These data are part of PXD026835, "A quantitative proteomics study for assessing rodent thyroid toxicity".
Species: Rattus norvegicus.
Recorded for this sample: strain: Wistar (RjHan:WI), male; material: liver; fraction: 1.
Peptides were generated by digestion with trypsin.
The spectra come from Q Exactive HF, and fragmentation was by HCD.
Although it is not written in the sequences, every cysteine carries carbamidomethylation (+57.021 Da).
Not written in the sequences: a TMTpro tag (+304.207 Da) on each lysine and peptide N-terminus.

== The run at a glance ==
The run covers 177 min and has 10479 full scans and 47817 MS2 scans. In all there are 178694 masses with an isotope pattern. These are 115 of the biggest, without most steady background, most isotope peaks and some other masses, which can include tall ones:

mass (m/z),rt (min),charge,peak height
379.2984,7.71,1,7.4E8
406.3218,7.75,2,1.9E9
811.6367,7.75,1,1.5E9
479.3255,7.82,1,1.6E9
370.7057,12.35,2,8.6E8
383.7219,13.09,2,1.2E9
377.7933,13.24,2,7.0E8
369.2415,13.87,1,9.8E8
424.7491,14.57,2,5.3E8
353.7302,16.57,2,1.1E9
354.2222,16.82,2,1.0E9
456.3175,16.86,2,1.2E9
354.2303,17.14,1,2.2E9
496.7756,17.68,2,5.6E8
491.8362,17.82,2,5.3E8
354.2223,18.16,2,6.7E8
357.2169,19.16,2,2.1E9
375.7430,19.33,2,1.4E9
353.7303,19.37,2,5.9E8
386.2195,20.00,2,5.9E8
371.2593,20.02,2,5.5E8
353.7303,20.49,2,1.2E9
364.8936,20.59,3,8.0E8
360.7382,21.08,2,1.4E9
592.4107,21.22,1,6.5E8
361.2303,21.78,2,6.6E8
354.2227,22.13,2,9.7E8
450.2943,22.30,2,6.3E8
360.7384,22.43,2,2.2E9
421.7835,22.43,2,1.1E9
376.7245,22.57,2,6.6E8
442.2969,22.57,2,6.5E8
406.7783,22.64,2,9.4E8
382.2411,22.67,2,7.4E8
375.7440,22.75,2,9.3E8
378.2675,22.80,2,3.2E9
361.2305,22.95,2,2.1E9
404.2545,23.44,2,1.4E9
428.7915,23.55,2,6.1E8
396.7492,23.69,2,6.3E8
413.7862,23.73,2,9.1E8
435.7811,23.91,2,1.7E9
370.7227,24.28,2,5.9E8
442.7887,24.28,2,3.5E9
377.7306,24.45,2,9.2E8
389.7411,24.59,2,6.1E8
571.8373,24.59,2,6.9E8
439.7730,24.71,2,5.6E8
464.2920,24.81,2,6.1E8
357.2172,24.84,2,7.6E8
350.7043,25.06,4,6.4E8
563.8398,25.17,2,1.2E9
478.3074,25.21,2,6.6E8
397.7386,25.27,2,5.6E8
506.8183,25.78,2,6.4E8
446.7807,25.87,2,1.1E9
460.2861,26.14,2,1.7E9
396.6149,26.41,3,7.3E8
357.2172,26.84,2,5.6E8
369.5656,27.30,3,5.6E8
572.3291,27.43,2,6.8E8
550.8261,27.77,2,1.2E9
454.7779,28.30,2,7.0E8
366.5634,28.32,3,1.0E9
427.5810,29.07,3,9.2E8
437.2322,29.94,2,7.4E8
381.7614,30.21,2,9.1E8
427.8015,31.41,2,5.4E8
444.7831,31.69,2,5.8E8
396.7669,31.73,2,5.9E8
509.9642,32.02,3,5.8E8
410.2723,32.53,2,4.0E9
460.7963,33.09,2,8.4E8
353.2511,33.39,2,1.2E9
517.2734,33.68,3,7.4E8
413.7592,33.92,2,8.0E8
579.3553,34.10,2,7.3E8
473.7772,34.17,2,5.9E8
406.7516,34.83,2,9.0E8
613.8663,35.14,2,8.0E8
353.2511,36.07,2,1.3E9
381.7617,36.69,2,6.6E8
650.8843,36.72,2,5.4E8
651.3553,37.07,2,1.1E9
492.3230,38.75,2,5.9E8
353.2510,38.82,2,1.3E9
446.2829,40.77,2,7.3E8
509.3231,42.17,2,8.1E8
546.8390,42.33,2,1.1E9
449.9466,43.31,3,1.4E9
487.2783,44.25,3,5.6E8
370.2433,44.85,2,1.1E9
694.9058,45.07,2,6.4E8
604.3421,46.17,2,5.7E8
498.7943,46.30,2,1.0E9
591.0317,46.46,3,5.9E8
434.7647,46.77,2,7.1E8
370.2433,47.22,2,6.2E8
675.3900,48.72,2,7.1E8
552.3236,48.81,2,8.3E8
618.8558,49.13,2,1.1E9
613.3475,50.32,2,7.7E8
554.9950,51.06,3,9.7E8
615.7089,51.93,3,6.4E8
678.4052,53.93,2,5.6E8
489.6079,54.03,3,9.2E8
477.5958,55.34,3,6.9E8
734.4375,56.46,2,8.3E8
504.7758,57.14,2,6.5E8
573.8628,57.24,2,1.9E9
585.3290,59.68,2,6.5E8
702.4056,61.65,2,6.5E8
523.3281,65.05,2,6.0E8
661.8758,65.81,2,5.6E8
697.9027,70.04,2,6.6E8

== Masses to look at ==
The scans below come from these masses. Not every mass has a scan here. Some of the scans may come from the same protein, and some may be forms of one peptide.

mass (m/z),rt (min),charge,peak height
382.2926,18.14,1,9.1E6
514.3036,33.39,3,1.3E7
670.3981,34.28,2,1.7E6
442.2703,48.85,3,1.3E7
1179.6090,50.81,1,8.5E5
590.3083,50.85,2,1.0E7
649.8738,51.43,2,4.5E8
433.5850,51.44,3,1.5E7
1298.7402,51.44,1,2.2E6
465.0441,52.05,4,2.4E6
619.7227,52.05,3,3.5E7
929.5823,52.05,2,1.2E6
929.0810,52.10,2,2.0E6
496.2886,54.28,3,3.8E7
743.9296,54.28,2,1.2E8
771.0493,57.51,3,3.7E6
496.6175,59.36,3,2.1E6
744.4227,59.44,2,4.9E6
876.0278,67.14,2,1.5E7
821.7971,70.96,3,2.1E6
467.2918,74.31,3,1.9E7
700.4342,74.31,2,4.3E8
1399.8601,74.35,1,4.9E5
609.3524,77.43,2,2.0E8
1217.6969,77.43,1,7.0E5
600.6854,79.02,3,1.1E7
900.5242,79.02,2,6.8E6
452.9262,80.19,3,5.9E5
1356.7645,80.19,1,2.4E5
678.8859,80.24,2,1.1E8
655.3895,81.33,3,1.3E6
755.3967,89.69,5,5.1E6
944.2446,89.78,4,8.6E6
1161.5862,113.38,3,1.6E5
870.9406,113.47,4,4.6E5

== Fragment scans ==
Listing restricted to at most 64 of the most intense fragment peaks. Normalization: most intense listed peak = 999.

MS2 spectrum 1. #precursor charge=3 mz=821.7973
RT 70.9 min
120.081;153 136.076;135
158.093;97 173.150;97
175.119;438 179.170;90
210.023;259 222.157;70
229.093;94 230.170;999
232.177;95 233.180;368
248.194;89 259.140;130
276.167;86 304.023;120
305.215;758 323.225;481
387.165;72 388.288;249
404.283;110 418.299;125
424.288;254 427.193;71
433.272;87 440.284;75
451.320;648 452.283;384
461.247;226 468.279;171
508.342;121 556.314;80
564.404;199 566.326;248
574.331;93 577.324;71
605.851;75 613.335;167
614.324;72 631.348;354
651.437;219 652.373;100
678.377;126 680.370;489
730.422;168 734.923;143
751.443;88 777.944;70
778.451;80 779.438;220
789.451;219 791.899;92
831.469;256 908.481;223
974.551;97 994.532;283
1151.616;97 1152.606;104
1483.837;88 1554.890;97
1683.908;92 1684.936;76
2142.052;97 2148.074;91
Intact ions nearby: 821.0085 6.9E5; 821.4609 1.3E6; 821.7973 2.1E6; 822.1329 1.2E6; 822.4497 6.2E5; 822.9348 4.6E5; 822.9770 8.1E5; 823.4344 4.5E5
Hits:
1. FNNVEAGKYTVGLGQTR selected as M+1 (99%)
Interpreted peaks:
- 120.081: imm(F)
- 136.076: imm(Y)
- 158.093: y(1)-NH3+
- 175.119: y(1)+
- 229.093: int(NN)
- 259.140: y(2)-NH3+
- 276.167: y(2)+
- 305.215: tag ion
- 424.288: a(1)+
- 452.283: b(1)+
- 461.247: y(4)+
- 566.326: b(2)+
- 574.331: y(5)+
- 614.324: y(6)-NH3+
- 631.348: y(6)+
- 652.373: a(3)+
- 680.370: b(3)+
- 730.422: y(7)+
- 734.923: b(8)++
- 751.443: a(4)+
- 777.944: y(12)++
- 778.451: y(12)++ isotope
- 779.438: b(4)+
- 831.469: y(8)+
- 908.481: b(5)+
- 994.532: y(9)+
- 1554.890: y(12)+

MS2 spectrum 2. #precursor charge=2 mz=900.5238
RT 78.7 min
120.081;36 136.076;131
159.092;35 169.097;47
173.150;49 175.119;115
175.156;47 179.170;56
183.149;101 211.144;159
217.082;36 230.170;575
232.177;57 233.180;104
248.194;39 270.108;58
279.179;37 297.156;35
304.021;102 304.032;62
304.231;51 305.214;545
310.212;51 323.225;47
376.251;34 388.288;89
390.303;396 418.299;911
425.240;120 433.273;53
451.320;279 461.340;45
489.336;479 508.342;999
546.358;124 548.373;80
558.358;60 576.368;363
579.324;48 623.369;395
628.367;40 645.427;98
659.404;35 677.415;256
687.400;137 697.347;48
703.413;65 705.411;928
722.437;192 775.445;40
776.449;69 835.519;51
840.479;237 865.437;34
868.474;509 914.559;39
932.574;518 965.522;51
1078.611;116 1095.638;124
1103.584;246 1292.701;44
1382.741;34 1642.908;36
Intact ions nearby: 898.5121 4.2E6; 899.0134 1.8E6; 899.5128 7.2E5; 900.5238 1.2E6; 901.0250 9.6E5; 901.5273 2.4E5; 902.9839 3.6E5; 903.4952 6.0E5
Hits:
1. LASEYPLVDGK (99%)
Interpreted peaks:
- 136.076: imm(Y)
- 183.149: int(PL-CO)
- 211.144: int(PL)
- 217.082: int(SE)
- 305.214: tag ion
- 310.212: int(PLV)
- 390.303: a(1)+
- 418.299: b(1)+
- 425.240: int(PLVD)
- 451.320: y(1)+
- 461.340: a(2)+
- 489.336: b(2)+
- 508.342: y(2)+
- 548.373: a(3)+
- 558.358: b(3)-H2O+
- 576.368: b(3)+
- 623.369: y(3)+
- 677.415: a(4)+
- 687.400: b(4)-H2O+
- 705.411: b(4)+
- 722.437: y(4)+
- 835.519: y(5)+
- 840.479: a(5)+
- 868.474: b(5)+
- 914.559: y(6)-H2O+
- 932.574: y(6)+
- 965.522: b(6)+
- 1078.611: b(7)+
- 1095.638: y(7)+
- 1292.701: b(9)+
- 1382.741: y(10)+

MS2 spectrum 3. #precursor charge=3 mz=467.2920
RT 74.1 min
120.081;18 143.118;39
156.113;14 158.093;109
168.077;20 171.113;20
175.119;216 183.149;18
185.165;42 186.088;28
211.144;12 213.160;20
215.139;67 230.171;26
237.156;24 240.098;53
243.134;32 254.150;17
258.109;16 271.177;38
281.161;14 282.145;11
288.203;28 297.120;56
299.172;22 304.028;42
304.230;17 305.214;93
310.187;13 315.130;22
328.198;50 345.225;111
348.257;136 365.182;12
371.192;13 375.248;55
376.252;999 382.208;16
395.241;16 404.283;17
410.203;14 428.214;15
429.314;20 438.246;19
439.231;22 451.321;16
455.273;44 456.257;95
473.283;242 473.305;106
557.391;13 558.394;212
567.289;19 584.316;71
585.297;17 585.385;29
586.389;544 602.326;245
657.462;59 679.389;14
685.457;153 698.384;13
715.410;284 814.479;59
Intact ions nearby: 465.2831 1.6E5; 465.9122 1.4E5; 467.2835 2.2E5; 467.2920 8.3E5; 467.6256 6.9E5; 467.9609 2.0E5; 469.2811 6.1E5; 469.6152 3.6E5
Hits:
1. APLVLEQGLR (99%)
Interpreted peaks:
- 143.118: int(GL-CO)
- 158.093: y(1)-NH3+
- 171.113: int(GL)
- 175.119: y(1)+
- 183.149: int(PL-CO)
- 185.165: int(LV-CO)
- 186.088: int(QG)
- 211.144: int(PL)
- 213.160: int(LV)
- 215.139: int(LE-CO)
- 240.098: int(EQ-H2O)
- 243.134: int(LE)
- 258.109: int(EQ)
- 271.177: y(2)-NH3+
- 288.203: y(2)+
- 297.120: int(EQG-H2O)
- 299.172: int(QGL)
- 305.214: tag ion
- 315.130: int(EQG)
- 328.198: y(3)-NH3+
- 345.225: y(3)+
- 348.257: a(1)+
- 371.192: int(LEQ)
- 376.252: b(1)+
- 428.214: int(LEQG)
- 455.273: y(4)-H2O+
- 456.257: y(4)-NH3+
- 473.283: y(4)+
- 473.305: b(2)+
- 558.394: a(3)+
- 584.316: y(5)-H2O+
- 585.297: y(5)-NH3+
- 586.389: b(3)+
- 602.326: y(5)+
- 657.462: a(4)+
- 685.457: b(4)+
- 698.384: y(6)-NH3+
- 715.410: y(6)+
- 814.479: y(7)+

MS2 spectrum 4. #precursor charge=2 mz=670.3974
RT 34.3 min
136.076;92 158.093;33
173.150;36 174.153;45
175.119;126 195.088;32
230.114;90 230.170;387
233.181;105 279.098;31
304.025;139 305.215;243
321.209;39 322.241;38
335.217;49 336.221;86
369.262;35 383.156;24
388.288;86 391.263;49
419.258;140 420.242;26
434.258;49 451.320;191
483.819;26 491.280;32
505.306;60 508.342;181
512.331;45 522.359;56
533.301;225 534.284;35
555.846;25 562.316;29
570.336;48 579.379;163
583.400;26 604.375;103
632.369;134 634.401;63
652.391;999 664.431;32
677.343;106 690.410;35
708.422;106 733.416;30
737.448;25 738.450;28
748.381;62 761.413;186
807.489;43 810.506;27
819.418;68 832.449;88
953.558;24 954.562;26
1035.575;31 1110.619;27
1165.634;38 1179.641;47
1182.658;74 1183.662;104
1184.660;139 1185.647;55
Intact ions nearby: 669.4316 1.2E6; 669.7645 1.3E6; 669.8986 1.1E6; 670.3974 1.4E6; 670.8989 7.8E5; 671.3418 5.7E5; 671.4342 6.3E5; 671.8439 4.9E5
Hits:
1. NNVEAGK (99%)
Interpreted peaks:
- 305.215: tag ion
- 391.263: a(1)+
- 419.258: b(1)+
- 451.320: y(1)+
- 505.306: a(2)+
- 508.342: y(2)+
- 533.301: b(2)+
- 579.379: y(3)+
- 604.375: a(3)+
- 632.369: b(3)+
- 690.410: y(4)-H2O+
- 708.422: y(4)+
- 733.416: a(4)+
- 761.413: b(4)+
- 807.489: y(5)+
- 832.449: b(5)+

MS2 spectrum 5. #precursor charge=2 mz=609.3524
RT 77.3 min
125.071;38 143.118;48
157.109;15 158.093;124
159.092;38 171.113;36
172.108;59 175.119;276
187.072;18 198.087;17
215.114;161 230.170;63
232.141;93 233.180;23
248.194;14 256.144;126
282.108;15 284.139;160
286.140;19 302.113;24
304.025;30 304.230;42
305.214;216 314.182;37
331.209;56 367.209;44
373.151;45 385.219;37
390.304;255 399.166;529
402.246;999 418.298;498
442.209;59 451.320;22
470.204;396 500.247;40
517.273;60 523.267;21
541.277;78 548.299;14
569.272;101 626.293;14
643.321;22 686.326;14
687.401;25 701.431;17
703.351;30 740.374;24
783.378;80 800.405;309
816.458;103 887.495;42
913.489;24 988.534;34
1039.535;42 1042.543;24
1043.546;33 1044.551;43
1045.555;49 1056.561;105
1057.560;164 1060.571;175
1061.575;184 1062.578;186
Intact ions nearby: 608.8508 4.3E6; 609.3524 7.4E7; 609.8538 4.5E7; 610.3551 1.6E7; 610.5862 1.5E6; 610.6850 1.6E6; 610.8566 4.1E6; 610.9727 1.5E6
Hits:
1. LPWDAVGR (99%)
Interpreted peaks:
- 143.118: int(AV-CO)
- 157.109: y(1)-H2O+
- 158.093: y(1)-NH3+
- 159.092: imm(W)
- 171.113: int(AV)
- 175.119: y(1)+
- 187.072: int(DA)
- 215.114: y(2)-NH3+
- 232.141: y(2)+
- 256.144: int(PW-CO)
- 284.139: int(PW)
- 286.140: int(DAV)
- 302.113: int(WD)
- 305.214: tag ion
- 314.182: y(3)-NH3+
- 331.209: y(3)+
- 373.151: int(WDA)
- 385.219: y(4)-NH3+
- 390.304: a(1)+
- 399.166: int(PWD)
- 402.246: y(4)+
- 418.298: b(1)+
- 470.204: int(PWDA)
- 500.247: y(5)-NH3+
- 517.273: y(5)+
- 569.272: int(PWDAV)
- 626.293: int(PWDAVG)
- 686.326: y(6)-NH3+
- 701.431: b(3)+
- 703.351: y(6)+
- 783.378: y(7)-NH3+
- 800.405: y(7)+
- 816.458: b(4)+
- 887.495: b(5)+

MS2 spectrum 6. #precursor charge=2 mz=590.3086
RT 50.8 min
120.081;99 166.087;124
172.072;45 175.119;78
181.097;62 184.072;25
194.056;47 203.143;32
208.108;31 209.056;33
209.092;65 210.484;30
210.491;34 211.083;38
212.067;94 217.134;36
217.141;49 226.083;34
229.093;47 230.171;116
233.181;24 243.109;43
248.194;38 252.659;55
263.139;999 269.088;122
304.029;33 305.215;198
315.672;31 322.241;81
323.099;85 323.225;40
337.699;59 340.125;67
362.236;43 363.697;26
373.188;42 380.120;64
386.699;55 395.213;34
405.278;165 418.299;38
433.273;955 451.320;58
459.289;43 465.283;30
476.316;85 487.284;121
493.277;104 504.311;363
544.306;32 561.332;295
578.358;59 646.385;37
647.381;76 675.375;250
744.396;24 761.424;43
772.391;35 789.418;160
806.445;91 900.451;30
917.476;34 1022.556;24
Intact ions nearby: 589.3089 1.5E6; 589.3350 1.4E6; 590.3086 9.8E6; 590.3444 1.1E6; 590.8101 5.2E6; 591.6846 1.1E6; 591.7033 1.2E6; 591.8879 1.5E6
Hits:
1. QAGNNQPF (99%)
Interpreted peaks:
- 120.081: imm(F)
- 166.087: y(1)+
- 172.072: int(GN)
- 229.093: int(NN)
- 243.109: int(NQ)
- 263.139: y(2)+
- 305.215: tag ion
- 373.188: y(3)-H2O+
- 405.278: a(1)+
- 433.273: b(1)+
- 476.316: a(2)+
- 487.284: b(2)-NH3+
- 504.311: b(2)+
- 544.306: b(3)-NH3+
- 561.332: b(3)+
- 647.381: a(4)+
- 675.375: b(4)+
- 761.424: a(5)+
- 772.391: b(5)-NH3+
- 789.418: b(5)+
- 900.451: b(6)-NH3+
- 917.476: b(6)+

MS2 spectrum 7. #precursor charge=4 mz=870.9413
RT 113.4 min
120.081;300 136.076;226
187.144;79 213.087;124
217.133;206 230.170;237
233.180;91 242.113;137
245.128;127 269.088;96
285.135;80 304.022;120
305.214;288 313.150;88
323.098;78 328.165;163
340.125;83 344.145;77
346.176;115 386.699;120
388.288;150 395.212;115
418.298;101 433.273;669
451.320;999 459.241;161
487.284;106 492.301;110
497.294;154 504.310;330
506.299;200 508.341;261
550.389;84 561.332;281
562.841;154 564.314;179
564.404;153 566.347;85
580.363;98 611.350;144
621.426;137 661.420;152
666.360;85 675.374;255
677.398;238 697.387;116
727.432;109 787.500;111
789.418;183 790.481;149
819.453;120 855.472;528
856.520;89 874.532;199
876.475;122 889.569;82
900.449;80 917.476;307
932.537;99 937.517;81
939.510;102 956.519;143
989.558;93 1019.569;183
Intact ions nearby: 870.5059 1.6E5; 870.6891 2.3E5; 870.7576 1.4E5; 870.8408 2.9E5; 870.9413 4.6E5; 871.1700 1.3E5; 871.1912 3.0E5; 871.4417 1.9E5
Hits:
1. QAGNNQPFTLDDVQYMIFHTPFCK selected as M+1 (90%)
Interpreted peaks:
- 120.081: imm(F)
- 136.076: imm(Y)
- 217.133: int(PF-CO)
- 245.128: int(PF)
- 285.135: int(FH)
- 305.214: tag ion
- 328.165: int(PFT-H2O)
- 344.145: int(LDD)
- 346.176: int(PFT)
- 433.273: b(1)+
- 451.320: y(1)+
- 487.284: b(2)-NH3+
- 504.310: b(2)+
- 561.332: b(3)+
- 611.350: y(2)+
- 675.374: b(4)+
- 789.418: b(5)+
- 855.472: y(4)+
- 900.449: b(6)-NH3+
- 917.476: b(6)+
- 956.519: y(5)+

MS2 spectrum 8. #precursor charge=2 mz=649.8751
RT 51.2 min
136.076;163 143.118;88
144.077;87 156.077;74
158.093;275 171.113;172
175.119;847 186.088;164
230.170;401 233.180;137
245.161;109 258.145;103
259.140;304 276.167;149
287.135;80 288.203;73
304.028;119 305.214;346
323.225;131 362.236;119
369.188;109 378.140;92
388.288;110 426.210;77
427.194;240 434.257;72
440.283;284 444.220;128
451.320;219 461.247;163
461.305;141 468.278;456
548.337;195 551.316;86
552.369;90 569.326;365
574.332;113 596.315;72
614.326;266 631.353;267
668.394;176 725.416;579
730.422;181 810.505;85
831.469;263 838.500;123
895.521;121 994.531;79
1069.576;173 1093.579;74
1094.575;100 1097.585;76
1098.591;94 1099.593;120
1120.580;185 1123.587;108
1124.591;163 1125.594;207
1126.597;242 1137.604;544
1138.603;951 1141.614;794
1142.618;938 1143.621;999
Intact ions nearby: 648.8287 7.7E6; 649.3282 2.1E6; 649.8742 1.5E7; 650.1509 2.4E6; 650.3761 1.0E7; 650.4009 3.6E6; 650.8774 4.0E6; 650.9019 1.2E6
Hits:
1. YTVGLGQTR (99%)
Interpreted peaks:
- 136.076: imm(Y)
- 158.093: y(1)-NH3+
- 175.119: y(1)+
- 258.145: int(TVG)
- 259.140: y(2)-NH3+
- 276.167: y(2)+
- 287.135: int(GQT)
- 305.214: tag ion
- 440.283: a(1)+
- 444.220: y(4)-NH3+
- 461.247: y(4)+
- 468.278: b(1)+
- 551.316: b(2)-H2O+
- 569.326: b(2)+
- 574.332: y(5)+
- 614.326: y(6)-NH3+
- 631.353: y(6)+
- 668.394: b(3)+
- 725.416: b(4)+
- 730.422: y(7)+
- 810.505: a(5)+
- 831.469: y(8)+
- 838.500: b(5)+
- 895.521: b(6)+

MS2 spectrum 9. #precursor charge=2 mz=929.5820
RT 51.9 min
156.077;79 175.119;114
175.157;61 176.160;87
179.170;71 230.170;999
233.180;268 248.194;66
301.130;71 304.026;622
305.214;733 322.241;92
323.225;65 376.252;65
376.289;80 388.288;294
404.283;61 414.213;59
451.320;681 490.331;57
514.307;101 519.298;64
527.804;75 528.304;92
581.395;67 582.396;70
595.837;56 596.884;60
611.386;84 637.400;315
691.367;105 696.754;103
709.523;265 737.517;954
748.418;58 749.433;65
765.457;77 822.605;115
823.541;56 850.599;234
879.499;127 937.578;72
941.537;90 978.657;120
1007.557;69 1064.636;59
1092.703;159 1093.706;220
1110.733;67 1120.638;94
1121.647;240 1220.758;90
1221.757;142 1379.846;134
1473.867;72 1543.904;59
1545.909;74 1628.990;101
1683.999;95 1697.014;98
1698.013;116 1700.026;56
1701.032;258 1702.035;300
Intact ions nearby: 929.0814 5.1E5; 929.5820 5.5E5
Hits:
1. KIQNQWK selected as M+1 (99%)
Interpreted peaks:
- 305.214: tag ion
- 451.320: y(1)+
- 637.400: y(2)+
- 709.523: a(1)+
- 737.517: b(1)+
- 765.457: y(3)+
- 822.605: a(2)+
- 850.599: b(2)+
- 879.499: y(4)+
- 978.657: b(3)+
- 1007.557: y(5)+
- 1092.703: b(4)+
- 1093.706: b(4)+ isotope
- 1120.638: y(6)+
- 1121.647: y(6)+ isotope
- 1220.758: b(5)+
- 1221.757: b(5)+ isotope

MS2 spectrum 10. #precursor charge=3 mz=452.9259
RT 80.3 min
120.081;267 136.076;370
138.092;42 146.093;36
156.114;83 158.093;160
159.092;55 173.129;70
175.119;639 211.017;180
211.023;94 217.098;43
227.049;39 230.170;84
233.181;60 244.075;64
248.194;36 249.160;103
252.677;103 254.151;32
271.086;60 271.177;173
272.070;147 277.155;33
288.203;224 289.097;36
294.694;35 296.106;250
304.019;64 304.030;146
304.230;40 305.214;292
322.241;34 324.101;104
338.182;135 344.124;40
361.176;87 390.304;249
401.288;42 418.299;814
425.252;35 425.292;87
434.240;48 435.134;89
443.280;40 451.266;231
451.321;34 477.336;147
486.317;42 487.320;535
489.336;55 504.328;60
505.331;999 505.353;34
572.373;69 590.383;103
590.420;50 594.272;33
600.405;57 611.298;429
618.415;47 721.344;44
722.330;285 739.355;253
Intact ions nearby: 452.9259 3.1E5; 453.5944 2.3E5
Hits:
1. LSIQCYLR (99%)
Interpreted peaks:
- 136.076: imm(Y)
- 158.093: y(1)-NH3+
- 175.119: y(1)+
- 249.160: int(YL-CO)
- 271.177: y(2)-NH3+
- 277.155: int(YL)
- 288.203: y(2)+
- 289.097: int(QC)
- 296.106: int(CY-CO)
- 305.214: tag ion
- 324.101: int(CY)
- 390.304: a(1)+
- 418.299: b(1)+
- 434.240: y(3)-NH3+
- 451.266: y(3)+
- 477.336: a(2)+
- 487.320: b(2)-H2O+
- 505.331: b(2)+
- 590.420: a(3)+
- 594.272: y(4)-NH3+
- 600.405: b(3)-H2O+
- 611.298: y(4)+
- 618.415: b(3)+
- 722.330: y(5)-NH3+
- 739.355: y(5)+

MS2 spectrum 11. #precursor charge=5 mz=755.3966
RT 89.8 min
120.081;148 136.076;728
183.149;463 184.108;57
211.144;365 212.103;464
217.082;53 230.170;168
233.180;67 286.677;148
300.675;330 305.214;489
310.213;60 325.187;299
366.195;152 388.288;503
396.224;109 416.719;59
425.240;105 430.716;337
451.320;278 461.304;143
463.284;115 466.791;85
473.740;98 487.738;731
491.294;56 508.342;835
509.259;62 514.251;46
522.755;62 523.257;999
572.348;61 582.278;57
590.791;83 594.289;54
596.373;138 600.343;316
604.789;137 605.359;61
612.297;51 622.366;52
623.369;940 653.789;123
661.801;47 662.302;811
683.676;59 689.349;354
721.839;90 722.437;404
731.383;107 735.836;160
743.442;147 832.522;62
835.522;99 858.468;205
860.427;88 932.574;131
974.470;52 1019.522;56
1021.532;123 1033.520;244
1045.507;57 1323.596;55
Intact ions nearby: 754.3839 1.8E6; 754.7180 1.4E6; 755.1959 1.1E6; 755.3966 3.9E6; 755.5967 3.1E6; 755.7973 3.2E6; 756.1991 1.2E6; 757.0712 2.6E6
Hits:
1. GTHMENAYDFYKPNLASEYPLVDGK selected as M+1 (98%)
Interpreted peaks:
- 120.081: imm(F)
- 136.076: imm(Y)
- 183.149: int(PL-CO)
- 184.108: int(PN-CO)
- 211.144: int(PL)
- 212.103: int(PN)
- 217.082: int(SE)
- 300.675: b(3)++
- 305.214: tag ion
- 310.213: int(PLV)
- 325.187: int(PNL)
- 366.195: b(4)++
- 396.224: int(PNLA)
- 425.240: int(PLVD)
- 430.716: b(5)++
- 451.320: y(1)+
- 463.284: b(2)+
- 466.791: y(6)++
- 487.738: b(6)++
- 508.342: y(2)+
- 514.251: b(7)-H2O++
- 523.257: b(7)++
- 572.348: a(3)+
- 596.373: int(YK)
- 600.343: b(3)+
- 604.789: b(8)++
- 605.359: y(3)-H2O+
- 612.297: int(PNLASE)
- 623.369: y(3)+
- 653.789: b(9)-NH3++
- 662.302: b(9)++
- 689.349: b(12)+++
- 722.437: y(4)+
- 731.383: b(4)+
- 735.836: b(10)++
- 743.442: int(FYK)
- 835.522: y(5)+
- 858.468: int(DFYK)
- 860.427: b(5)+
- 932.574: y(6)+
- 974.470: b(6)+
- 1033.520: b(12)++
- 1045.507: b(7)+
- 1323.596: b(9)+

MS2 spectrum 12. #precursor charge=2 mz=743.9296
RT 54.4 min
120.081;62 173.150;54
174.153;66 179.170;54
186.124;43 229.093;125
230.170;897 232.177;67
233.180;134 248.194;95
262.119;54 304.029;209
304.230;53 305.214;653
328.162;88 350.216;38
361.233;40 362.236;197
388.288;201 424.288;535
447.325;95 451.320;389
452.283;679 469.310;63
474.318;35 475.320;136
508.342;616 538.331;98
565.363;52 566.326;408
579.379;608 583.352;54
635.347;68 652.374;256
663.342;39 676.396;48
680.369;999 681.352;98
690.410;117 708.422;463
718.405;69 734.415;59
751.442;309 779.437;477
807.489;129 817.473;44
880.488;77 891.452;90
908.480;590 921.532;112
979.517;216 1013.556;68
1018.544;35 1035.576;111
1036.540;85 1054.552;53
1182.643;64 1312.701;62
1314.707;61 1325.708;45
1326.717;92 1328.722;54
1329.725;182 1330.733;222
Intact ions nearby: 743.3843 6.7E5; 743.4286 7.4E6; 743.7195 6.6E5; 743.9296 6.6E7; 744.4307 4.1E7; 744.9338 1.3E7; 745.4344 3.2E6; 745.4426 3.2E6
Compared with scan 4, this peptide measures about 147.06 Da heavier. Recurring here: that scan's y(1)+, y(2)+, y(3)+, y(4)+ and y(5)+. Shifted by that mass: scan 4's b(1)+ to 566.326 (b(2)+ here), b(2)+ to 680.369 (b(3)+ here), b(3)+ to 779.437 (b(4)+ here), b(4)+ to 908.480 (b(5)+ here), b(5)+ to 979.517 (b(6)+ here).
Hits:
1. FNNVEAGK (99%)
Interpreted peaks:
- 120.081: imm(F)
- 229.093: int(NN)
- 305.214: tag ion
- 328.162: int(NNV)
- 424.288: a(1)+
- 451.320: y(1)+
- 452.283: b(1)+
- 508.342: y(2)+
- 538.331: a(2)+
- 566.326: b(2)+
- 579.379: y(3)+
- 652.374: a(3)+
- 663.342: b(3)-NH3+
- 680.369: b(3)+
- 690.410: y(4)-H2O+
- 708.422: y(4)+
- 751.442: a(4)+
- 779.437: b(4)+
- 807.489: y(5)+
- 880.488: a(5)+
- 891.452: b(5)-NH3+
- 908.480: b(5)+
- 921.532: y(6)+
- 979.517: b(6)+
- 1035.576: y(7)+
- 1036.540: b(7)+

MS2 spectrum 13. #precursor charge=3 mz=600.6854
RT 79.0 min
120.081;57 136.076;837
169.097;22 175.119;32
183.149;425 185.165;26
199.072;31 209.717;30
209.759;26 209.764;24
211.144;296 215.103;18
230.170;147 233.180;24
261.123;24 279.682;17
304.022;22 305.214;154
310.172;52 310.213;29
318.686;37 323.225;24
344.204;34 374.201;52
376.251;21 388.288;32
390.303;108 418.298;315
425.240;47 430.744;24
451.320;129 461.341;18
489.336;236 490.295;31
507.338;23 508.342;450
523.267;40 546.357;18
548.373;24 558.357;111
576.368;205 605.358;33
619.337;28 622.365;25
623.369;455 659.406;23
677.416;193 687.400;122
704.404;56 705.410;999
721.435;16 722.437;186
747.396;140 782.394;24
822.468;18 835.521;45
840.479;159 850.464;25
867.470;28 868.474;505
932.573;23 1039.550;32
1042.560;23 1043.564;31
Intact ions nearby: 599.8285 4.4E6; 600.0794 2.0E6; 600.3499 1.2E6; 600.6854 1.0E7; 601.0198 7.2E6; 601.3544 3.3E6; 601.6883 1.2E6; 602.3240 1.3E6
The same neutral mass as scan 2, at another charge and at about the same time. Recurring here: scan 2's b(4)+, b(5)+, y(1)+, y(2)+, y(3)+, y(4)+, y(5)+ and y(6)+.
Hits:
1. LASEYPLVDGK (99%)
Interpreted peaks:
- 136.076: imm(Y)
- 183.149: int(PL-CO)
- 211.144: int(PL)
- 215.103: int(VD)
- 261.123: int(YP)
- 305.214: tag ion
- 310.213: int(PLV)
- 390.303: a(1)+
- 418.298: b(1)+
- 425.240: int(PLVD)
- 451.320: y(1)+
- 461.341: a(2)+
- 489.336: b(2)+
- 508.342: y(2)+
- 548.373: a(3)+
- 558.357: b(3)-H2O+
- 576.368: b(3)+
- 605.358: y(3)-H2O+
- 623.369: y(3)+
- 677.416: a(4)+
- 687.400: b(4)-H2O+
- 705.410: b(4)+
- 722.437: y(4)+
- 835.521: y(5)+
- 840.479: a(5)+
- 850.464: b(5)-H2O+
- 868.474: b(5)+
- 932.573: y(6)+

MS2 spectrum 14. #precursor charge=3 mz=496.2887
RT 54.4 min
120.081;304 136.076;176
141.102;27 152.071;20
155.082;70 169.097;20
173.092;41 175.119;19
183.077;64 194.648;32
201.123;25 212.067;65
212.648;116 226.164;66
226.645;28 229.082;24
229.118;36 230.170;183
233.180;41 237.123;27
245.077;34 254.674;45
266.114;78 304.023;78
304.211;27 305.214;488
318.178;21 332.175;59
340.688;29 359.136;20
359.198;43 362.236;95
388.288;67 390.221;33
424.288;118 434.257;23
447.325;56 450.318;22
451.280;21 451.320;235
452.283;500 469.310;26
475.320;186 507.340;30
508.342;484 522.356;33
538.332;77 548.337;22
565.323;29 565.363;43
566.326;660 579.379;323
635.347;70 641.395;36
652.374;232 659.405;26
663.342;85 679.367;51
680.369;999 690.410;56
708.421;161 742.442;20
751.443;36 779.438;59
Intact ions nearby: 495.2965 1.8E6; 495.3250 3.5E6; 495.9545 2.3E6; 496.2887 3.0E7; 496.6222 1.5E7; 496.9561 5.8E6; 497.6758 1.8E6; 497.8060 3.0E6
The same neutral mass as scan 12, in a different charge state and at about the same time. Recurring here: scan 12's b(1)+, b(2)+, b(3)+, b(4)+, y(1)+, y(2)+, y(3)+ and y(4)+.
Hits:
1. FNNVEAGK (99%)
Interpreted peaks:
- 120.081: imm(F)
- 201.123: int(VE-CO)
- 226.164: y(1)++
- 229.118: int(VE)
- 254.674: y(2)++
- 305.214: tag ion
- 424.288: a(1)+
- 451.320: y(1)+
- 452.283: b(1)+
- 508.342: y(2)+
- 538.332: a(2)+
- 566.326: b(2)+
- 579.379: y(3)+
- 652.374: a(3)+
- 663.342: b(3)-NH3+
- 680.369: b(3)+
- 690.410: y(4)-H2O+
- 708.421: y(4)+
- 751.443: a(4)+
- 779.438: b(4)+

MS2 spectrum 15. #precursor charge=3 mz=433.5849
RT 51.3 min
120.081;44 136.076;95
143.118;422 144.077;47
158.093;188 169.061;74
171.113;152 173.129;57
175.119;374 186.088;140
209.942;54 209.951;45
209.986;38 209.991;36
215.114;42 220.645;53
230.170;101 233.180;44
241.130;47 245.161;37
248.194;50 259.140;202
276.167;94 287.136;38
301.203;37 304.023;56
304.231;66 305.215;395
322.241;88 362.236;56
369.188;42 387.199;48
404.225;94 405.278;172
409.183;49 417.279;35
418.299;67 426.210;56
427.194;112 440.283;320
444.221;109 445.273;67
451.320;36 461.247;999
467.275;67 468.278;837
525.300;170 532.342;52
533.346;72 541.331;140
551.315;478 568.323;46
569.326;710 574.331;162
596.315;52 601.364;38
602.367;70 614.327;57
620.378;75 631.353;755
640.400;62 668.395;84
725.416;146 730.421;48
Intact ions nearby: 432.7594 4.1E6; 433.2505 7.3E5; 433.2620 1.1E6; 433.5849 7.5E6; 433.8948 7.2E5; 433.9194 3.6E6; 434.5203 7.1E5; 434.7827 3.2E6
Same neutral mass as scan 8, at another charge and at about the same time. Recurring here: that scan's b(3)+, b(4)+, y(1)+, y(2)+, y(4)+, y(5)+, y(6)+ and y(7)+.
Hits:
1. YTVGLGQTR (99%)
Interpreted peaks:
- 136.076: imm(Y)
- 143.118: int(GL-CO)
- 158.093: y(1)-NH3+
- 171.113: int(GL)
- 175.119: y(1)+
- 186.088: int(GQ)
- 259.140: y(2)-NH3+
- 276.167: y(2)+
- 287.136: int(GQT)
- 305.215: tag ion
- 387.199: y(3)-NH3+
- 404.225: y(3)+
- 440.283: a(1)+
- 444.221: y(4)-NH3+
- 461.247: y(4)+
- 468.278: b(1)+
- 541.331: a(2)+
- 551.315: b(2)-H2O+
- 569.326: b(2)+
- 574.331: y(5)+
- 614.327: y(6)-NH3+
- 631.353: y(6)+
- 640.400: a(3)+
- 668.395: b(3)+
- 725.416: b(4)+
- 730.421: y(7)+

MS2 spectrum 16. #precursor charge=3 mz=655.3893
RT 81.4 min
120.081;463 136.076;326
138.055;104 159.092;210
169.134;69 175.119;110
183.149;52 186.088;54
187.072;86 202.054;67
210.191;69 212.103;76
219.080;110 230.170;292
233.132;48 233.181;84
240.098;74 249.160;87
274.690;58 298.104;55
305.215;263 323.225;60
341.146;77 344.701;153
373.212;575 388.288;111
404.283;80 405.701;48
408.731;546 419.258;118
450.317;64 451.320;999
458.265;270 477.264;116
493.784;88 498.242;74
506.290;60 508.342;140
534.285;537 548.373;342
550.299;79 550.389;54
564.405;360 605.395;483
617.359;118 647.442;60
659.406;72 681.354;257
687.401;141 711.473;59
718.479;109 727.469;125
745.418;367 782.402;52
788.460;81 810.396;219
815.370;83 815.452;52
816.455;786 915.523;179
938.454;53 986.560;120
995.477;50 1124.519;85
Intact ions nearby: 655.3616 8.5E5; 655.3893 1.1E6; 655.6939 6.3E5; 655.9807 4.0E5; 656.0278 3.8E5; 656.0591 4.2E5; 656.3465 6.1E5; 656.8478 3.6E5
Hits:
1. PTGGAGAVAM(+15.99)LIGPK (99%)
Interpreted peaks:
- 186.088: int(GGA)
- 274.690: y(2)++
- 305.215: tag ion
- 451.320: y(1)+
- 548.373: y(2)+
- 605.395: y(3)+
- 617.359: b(4)+
- 718.479: y(4)+
- 745.418: b(6)+
- 788.460: a(7)+
- 816.455: b(7)+
- 915.523: b(8)+
- 986.560: b(9)+

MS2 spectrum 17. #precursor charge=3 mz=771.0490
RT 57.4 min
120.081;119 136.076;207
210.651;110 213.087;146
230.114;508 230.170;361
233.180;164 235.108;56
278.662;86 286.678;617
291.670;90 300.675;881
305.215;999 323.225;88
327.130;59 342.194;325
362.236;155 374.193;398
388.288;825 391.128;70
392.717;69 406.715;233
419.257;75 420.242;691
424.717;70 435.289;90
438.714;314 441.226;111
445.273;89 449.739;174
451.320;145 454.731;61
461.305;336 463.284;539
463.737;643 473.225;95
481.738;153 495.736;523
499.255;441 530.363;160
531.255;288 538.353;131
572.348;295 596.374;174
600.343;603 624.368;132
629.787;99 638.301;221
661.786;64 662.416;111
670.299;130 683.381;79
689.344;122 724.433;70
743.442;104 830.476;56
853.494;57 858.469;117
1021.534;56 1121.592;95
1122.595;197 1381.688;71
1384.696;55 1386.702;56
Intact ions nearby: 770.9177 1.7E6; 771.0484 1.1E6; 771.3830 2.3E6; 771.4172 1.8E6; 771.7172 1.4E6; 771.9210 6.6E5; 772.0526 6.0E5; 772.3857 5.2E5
Hits:
1. GTHM(+15.99)ENAYDFYKPN (99%)
Interpreted peaks:
- 120.081: imm(F)
- 136.076: imm(Y)
- 213.087: y(2)-NH3+
- 230.114: y(2)+
- 291.670: b(3)-H2O++
- 300.675: b(3)++
- 305.215: tag ion
- 362.236: b(1)+
- 374.193: b(4)++
- 391.128: int(M(+15.99)EN)
- 435.289: a(2)+
- 438.714: b(5)++
- 445.273: b(2)-H2O+
- 463.284: b(2)+
- 495.736: b(6)++
- 531.255: b(7)++
- 572.348: a(3)+
- 600.343: b(3)+
- 661.786: b(9)-NH3++
- 662.416: y(3)+
- 670.299: b(9)++
- 683.381: b(4)-CH4SO+
- 743.442: int(FYK)
- 858.469: int(DFYK)

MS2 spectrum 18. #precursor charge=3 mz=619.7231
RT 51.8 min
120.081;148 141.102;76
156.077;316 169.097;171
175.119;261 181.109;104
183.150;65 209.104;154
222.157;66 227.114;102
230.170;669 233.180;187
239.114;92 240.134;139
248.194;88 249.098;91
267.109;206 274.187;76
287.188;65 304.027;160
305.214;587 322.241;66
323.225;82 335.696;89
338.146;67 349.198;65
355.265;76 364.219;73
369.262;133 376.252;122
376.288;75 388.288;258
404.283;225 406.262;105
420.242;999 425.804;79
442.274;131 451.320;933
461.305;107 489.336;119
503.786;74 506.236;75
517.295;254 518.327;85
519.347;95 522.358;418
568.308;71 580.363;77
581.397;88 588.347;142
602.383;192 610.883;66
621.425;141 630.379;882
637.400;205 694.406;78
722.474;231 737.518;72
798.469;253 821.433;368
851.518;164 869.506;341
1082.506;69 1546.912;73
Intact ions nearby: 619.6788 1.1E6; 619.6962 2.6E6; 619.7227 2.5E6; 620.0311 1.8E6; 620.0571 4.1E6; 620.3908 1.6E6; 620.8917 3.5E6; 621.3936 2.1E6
Hits:
1. KIQNQWK (90%)
Interpreted peaks:
- 305.214: tag ion
- 369.262: b(1)++
- 425.804: b(2)++
- 451.320: y(1)+
- 610.883: b(5)++
- 637.400: y(2)+
- 737.518: b(1)+

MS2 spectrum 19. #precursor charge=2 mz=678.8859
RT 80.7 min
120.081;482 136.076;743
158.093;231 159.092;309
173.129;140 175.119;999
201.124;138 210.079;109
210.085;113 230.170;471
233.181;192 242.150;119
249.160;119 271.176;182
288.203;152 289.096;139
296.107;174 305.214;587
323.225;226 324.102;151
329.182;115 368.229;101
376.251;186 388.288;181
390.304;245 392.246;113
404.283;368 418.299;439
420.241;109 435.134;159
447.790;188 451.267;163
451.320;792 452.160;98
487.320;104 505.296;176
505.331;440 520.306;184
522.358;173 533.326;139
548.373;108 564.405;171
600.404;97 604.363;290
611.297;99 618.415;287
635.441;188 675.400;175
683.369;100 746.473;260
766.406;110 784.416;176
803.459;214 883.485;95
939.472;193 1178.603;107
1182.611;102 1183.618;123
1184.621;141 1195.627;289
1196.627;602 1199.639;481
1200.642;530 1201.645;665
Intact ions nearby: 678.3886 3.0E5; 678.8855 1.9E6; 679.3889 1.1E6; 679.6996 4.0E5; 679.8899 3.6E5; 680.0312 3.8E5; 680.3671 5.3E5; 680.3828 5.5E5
The same neutral mass as scan 10, at another charge and at about the same time. The peaks in common include scan 10's b(1)+, b(2)+, b(3)+, y(1)+, y(2)+, y(3)+ and y(4)+.
Hits:
1. LSIQCYLR (99%)
Interpreted peaks:
- 136.076: imm(Y)
- 158.093: y(1)-NH3+
- 175.119: y(1)+
- 271.176: y(2)-NH3+
- 288.203: y(2)+
- 305.214: tag ion
- 329.182: int(SIQ)
- 390.304: a(1)+
- 418.299: b(1)+
- 451.267: y(3)+
- 452.160: int(QCY)
- 487.320: b(2)-H2O+
- 505.331: b(2)+
- 600.404: b(3)-H2O+
- 611.297: y(4)+
- 618.415: b(3)+
- 746.473: b(4)+
- 939.472: y(7)+

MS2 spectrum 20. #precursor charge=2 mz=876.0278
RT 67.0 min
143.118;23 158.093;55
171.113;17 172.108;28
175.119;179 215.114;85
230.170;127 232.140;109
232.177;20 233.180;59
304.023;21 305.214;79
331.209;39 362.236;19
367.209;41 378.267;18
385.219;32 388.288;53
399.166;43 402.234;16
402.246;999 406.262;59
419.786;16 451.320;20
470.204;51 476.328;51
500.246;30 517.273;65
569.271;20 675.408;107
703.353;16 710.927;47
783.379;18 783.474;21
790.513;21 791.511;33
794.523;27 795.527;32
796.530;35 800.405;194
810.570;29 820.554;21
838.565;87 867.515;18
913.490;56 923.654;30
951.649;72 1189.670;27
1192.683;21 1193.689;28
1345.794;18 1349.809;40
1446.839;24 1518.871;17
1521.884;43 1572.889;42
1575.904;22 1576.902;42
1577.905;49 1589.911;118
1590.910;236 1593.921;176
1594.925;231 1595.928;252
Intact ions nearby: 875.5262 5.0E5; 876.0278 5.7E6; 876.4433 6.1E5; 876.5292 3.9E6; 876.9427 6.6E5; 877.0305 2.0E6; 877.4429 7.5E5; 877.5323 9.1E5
Against scan 5, this peptide measures about 533.35 Da heavier. The peaks in common include scan 5's y(1)+, y(2)+, y(3)+, y(4)+, y(5)+, y(6)+ and y(7)+. Shifted by that mass: scan 5's b(1)+ to 951.649 (b(3)+ here), b(4)+ to 1349.809 (b(6)+ here).
Hits:
1. TKLPWDAVGR (99%)
Interpreted peaks:
- 143.118: int(AV-CO)
- 158.093: y(1)-NH3+
- 171.113: int(AV)
- 175.119: y(1)+
- 215.114: y(2)-NH3+
- 232.140: y(2)+
- 305.214: tag ion
- 331.209: y(3)+
- 378.267: a(1)+
- 385.219: y(4)-NH3+
- 399.166: int(PWD)
- 402.246: y(4)+
- 406.262: b(1)+
- 470.204: int(PWDA)
- 500.246: y(5)-NH3+
- 517.273: y(5)+
- 569.271: int(PWDAV)
- 675.408: b(6)++
- 703.353: y(6)+
- 710.927: b(7)++
- 783.379: y(7)-NH3+
- 800.405: y(7)+
- 810.570: a(2)+
- 820.554: b(2)-H2O+
- 838.565: b(2)+
- 867.515: p-NH3++
- 913.490: y(8)+
- 923.654: a(3)+
- 951.649: b(3)+
- 1345.794: y(9)+
- 1349.809: b(6)+

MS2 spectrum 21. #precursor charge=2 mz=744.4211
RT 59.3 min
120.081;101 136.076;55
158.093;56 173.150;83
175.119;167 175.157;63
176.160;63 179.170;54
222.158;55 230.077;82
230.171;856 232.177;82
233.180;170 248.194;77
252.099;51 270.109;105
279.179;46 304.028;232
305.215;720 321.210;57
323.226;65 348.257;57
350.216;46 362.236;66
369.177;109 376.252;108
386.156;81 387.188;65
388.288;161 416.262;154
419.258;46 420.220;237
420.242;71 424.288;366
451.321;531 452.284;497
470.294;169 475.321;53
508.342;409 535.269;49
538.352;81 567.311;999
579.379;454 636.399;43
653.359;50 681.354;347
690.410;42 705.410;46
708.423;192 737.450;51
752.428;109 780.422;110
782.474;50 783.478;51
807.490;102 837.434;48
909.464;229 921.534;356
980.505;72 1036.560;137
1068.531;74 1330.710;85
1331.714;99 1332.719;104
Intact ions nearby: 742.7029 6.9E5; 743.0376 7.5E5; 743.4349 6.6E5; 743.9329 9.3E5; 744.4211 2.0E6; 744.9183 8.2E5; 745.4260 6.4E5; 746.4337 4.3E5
Against scan 12, this peptide measures about 0.98 Da heavier. Shared peaks include scan 12's b(1)+, y(1)+, y(2)+, y(3)+, y(4)+, y(5)+ and y(6)+. Shifted by that mass: scan 12's b(2)+ to 567.311, b(3)+ to 681.354, b(4)+ to 780.422, b(5)+ to 909.464, b(6)+ to 980.505.
Hits:
1. FN(+0.98)NVEAGK (99%)
Interpreted peaks:
- 120.081: imm(F)
- 230.077: int(N(+0.98)N)
- 305.215: tag ion
- 424.288: a(1)+
- 451.321: y(1)+
- 452.284: b(1)+
- 508.342: y(2)+
- 567.311: b(2)+
- 579.379: y(3)+
- 653.359: a(3)+
- 681.354: b(3)+
- 690.410: y(4)-H2O+
- 708.423: y(4)+
- 752.428: a(4)+
- 780.422: b(4)+
- 807.490: y(5)+
- 909.464: b(5)+
- 921.534: y(6)+
- 980.505: b(6)+
- 1036.560: y(7)+

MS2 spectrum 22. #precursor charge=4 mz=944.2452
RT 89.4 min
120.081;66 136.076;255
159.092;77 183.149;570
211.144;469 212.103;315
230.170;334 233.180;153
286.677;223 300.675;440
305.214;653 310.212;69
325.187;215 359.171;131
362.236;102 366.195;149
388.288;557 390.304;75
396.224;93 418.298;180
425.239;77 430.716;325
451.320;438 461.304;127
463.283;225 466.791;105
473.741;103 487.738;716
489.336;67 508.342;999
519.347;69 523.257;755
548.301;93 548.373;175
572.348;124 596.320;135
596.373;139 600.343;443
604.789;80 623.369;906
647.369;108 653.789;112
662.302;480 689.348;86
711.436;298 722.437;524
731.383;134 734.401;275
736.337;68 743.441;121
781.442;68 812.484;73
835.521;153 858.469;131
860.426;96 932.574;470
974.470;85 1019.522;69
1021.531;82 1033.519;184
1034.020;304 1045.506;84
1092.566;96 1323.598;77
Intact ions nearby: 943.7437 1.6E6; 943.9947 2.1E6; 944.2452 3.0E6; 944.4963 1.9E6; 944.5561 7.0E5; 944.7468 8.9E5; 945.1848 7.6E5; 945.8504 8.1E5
Hits:
1. GTHMENAYDFYKPNLASEYPLVDGK selected as M+2 (98%)
Interpreted peaks:
- 120.081: imm(F)
- 136.076: imm(Y)
- 183.149: int(PL-CO)
- 211.144: int(PL)
- 212.103: int(PN)
- 300.675: b(3)++
- 305.214: tag ion
- 310.212: int(PLV)
- 325.187: int(PNL)
- 362.236: b(1)+
- 366.195: b(4)++
- 396.224: int(PNLA)
- 425.239: int(PLVD)
- 430.716: b(5)++
- 451.320: y(1)+
- 463.283: b(2)+
- 466.791: y(6)++
- 487.738: b(6)++
- 508.342: y(2)+
- 523.257: b(7)++
- 572.348: a(3)+
- 596.373: int(YK)
- 600.343: b(3)+
- 604.789: b(8)++
- 623.369: y(3)+
- 653.789: b(9)-NH3++
- 662.302: b(9)++
- 689.348: b(12)+++
- 722.437: y(4)+
- 731.383: b(4)+
- 743.441: int(FYK)
- 835.521: y(5)+
- 858.469: int(DFYK)
- 860.426: b(5)+
- 932.574: y(6)+
- 974.470: b(6)+
- 1033.519: b(12)++
- 1034.020: b(12)++ isotope
- 1045.506: b(7)+
- 1323.598: b(9)+

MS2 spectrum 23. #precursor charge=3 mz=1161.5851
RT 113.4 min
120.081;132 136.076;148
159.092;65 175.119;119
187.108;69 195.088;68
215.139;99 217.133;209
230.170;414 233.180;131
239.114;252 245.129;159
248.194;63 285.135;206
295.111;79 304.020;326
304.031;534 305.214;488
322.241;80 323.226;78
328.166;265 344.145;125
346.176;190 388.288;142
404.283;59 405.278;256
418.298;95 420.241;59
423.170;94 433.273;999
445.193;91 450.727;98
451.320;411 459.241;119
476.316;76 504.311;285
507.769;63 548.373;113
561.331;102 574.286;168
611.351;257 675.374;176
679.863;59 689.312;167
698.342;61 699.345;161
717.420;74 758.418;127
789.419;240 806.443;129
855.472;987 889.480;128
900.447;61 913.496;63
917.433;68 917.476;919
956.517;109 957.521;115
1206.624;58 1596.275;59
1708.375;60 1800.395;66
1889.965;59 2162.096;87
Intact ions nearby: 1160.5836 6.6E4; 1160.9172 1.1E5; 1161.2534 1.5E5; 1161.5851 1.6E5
Hits:
1. QAGNNQPFTLDDVQYMIFHTPFCK selected as M+3 (80%)
2. QAGNNQPFTLDDVQ(+0.98)YMIFHTPFCK selected as M+2 (5%)
Either deamidation, or the instrument picked a heavier isotope.
Interpreted peaks (top candidate):
- 120.081: imm(F)
- 136.076: imm(Y)
- 215.139: int(TL)
- 217.133: int(PF-CO)
- 239.114: int(HT)
- 245.129: int(PF)
- 285.135: int(FH)
- 295.111: int(YM)
- 305.214: tag ion
- 328.166: int(PFT-H2O)
- 344.145: int(LDD)
- 346.176: int(PFT)
- 405.278: a(1)+
- 423.170: int(QYM)
- 433.273: b(1)+
- 445.193: int(TLDD)
- 451.320: y(1)+
- 476.316: a(2)+
- 504.311: b(2)+
- 561.331: b(3)+
- 574.286: int(PFTLD)
- 611.351: y(2)+
- 675.374: b(4)+
- 689.312: int(PFTLDD)
- 758.418: y(3)+
- 789.419: b(5)+
- 855.472: y(4)+
- 889.480: a(6)+
- 900.447: b(6)-NH3+
- 917.476: b(6)+
- 956.517: y(5)+
- 957.521: y(5)+ isotope

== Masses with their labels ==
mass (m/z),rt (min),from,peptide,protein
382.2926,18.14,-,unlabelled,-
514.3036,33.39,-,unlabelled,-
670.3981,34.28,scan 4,NNVEAGK,Hmgcs2
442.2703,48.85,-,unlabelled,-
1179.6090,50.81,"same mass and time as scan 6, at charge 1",QAGNNQPF,Hmgcs2
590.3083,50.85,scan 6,QAGNNQPF,Hmgcs2
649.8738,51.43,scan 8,YTVGLGQTR,Hmgcs2
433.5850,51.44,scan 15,YTVGLGQTR,Hmgcs2
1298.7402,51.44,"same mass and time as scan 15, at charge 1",YTVGLGQTR,Hmgcs2
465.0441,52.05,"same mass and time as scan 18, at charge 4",KIQNQWK,Hmgcs2
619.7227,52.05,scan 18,KIQNQWK,Hmgcs2
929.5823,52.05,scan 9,KIQNQWK selected as M+1,Hmgcs2
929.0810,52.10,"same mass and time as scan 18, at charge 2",KIQNQWK,Hmgcs2
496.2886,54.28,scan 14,FNNVEAGK,Hmgcs2
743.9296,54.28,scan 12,FNNVEAGK,Hmgcs2
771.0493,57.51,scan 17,GTHM(+15.99)ENAYDFYKPN,Hmgcs2
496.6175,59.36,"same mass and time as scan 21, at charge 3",FN(+0.98)NVEAGK,Hmgcs2
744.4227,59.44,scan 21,FN(+0.98)NVEAGK,Hmgcs2
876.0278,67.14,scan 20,TKLPWDAVGR,Hmgcs2
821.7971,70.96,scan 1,FNNVEAGKYTVGLGQTR selected as M+1,Hmgcs2
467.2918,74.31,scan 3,APLVLEQGLR,Hmgcs2
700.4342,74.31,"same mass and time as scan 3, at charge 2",APLVLEQGLR,Hmgcs2
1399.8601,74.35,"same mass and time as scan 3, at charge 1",APLVLEQGLR,Hmgcs2
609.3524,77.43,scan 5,LPWDAVGR,Hmgcs2
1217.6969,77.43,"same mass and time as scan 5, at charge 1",LPWDAVGR,Hmgcs2
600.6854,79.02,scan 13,LASEYPLVDGK,Hmgcs2
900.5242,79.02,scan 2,LASEYPLVDGK,Hmgcs2
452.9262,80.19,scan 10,LSIQCYLR,Hmgcs2
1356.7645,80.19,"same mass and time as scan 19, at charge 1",LSIQCYLR,Hmgcs2
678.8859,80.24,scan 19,LSIQCYLR,Hmgcs2
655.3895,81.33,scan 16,PTGGAGAVAM(+15.99)LIGPK,Hmgcs2
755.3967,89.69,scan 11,GTHMENAYDFYKPNLASEYPLVDGK selected as M+1,Hmgcs2
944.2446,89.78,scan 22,GTHMENAYDFYKPNLASEYPLVDGK selected as M+2,Hmgcs2
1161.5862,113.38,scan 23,QAGNNQPFTLDDVQYMIFHTPFCK selected as M+3 (uncertain),Hmgcs2
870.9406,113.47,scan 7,QAGNNQPFTLDDVQYMIFHTPFCK selected as M+1,Hmgcs2

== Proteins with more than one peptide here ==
- Scans 1, 2, 3, 4, 5, 6, 7, 8, 9, 10, 11, 12, 13, 14, 15, 16, 17, 18, 19, 20, 21, 22 and 23: 15 peptides of Hydroxymethylglutaryl-CoA synthase, mitochondrial (Hmgcs2, P22791). These scans cover residues 76-92, 117-126, 207-264 and 276-306 of its 508 residues.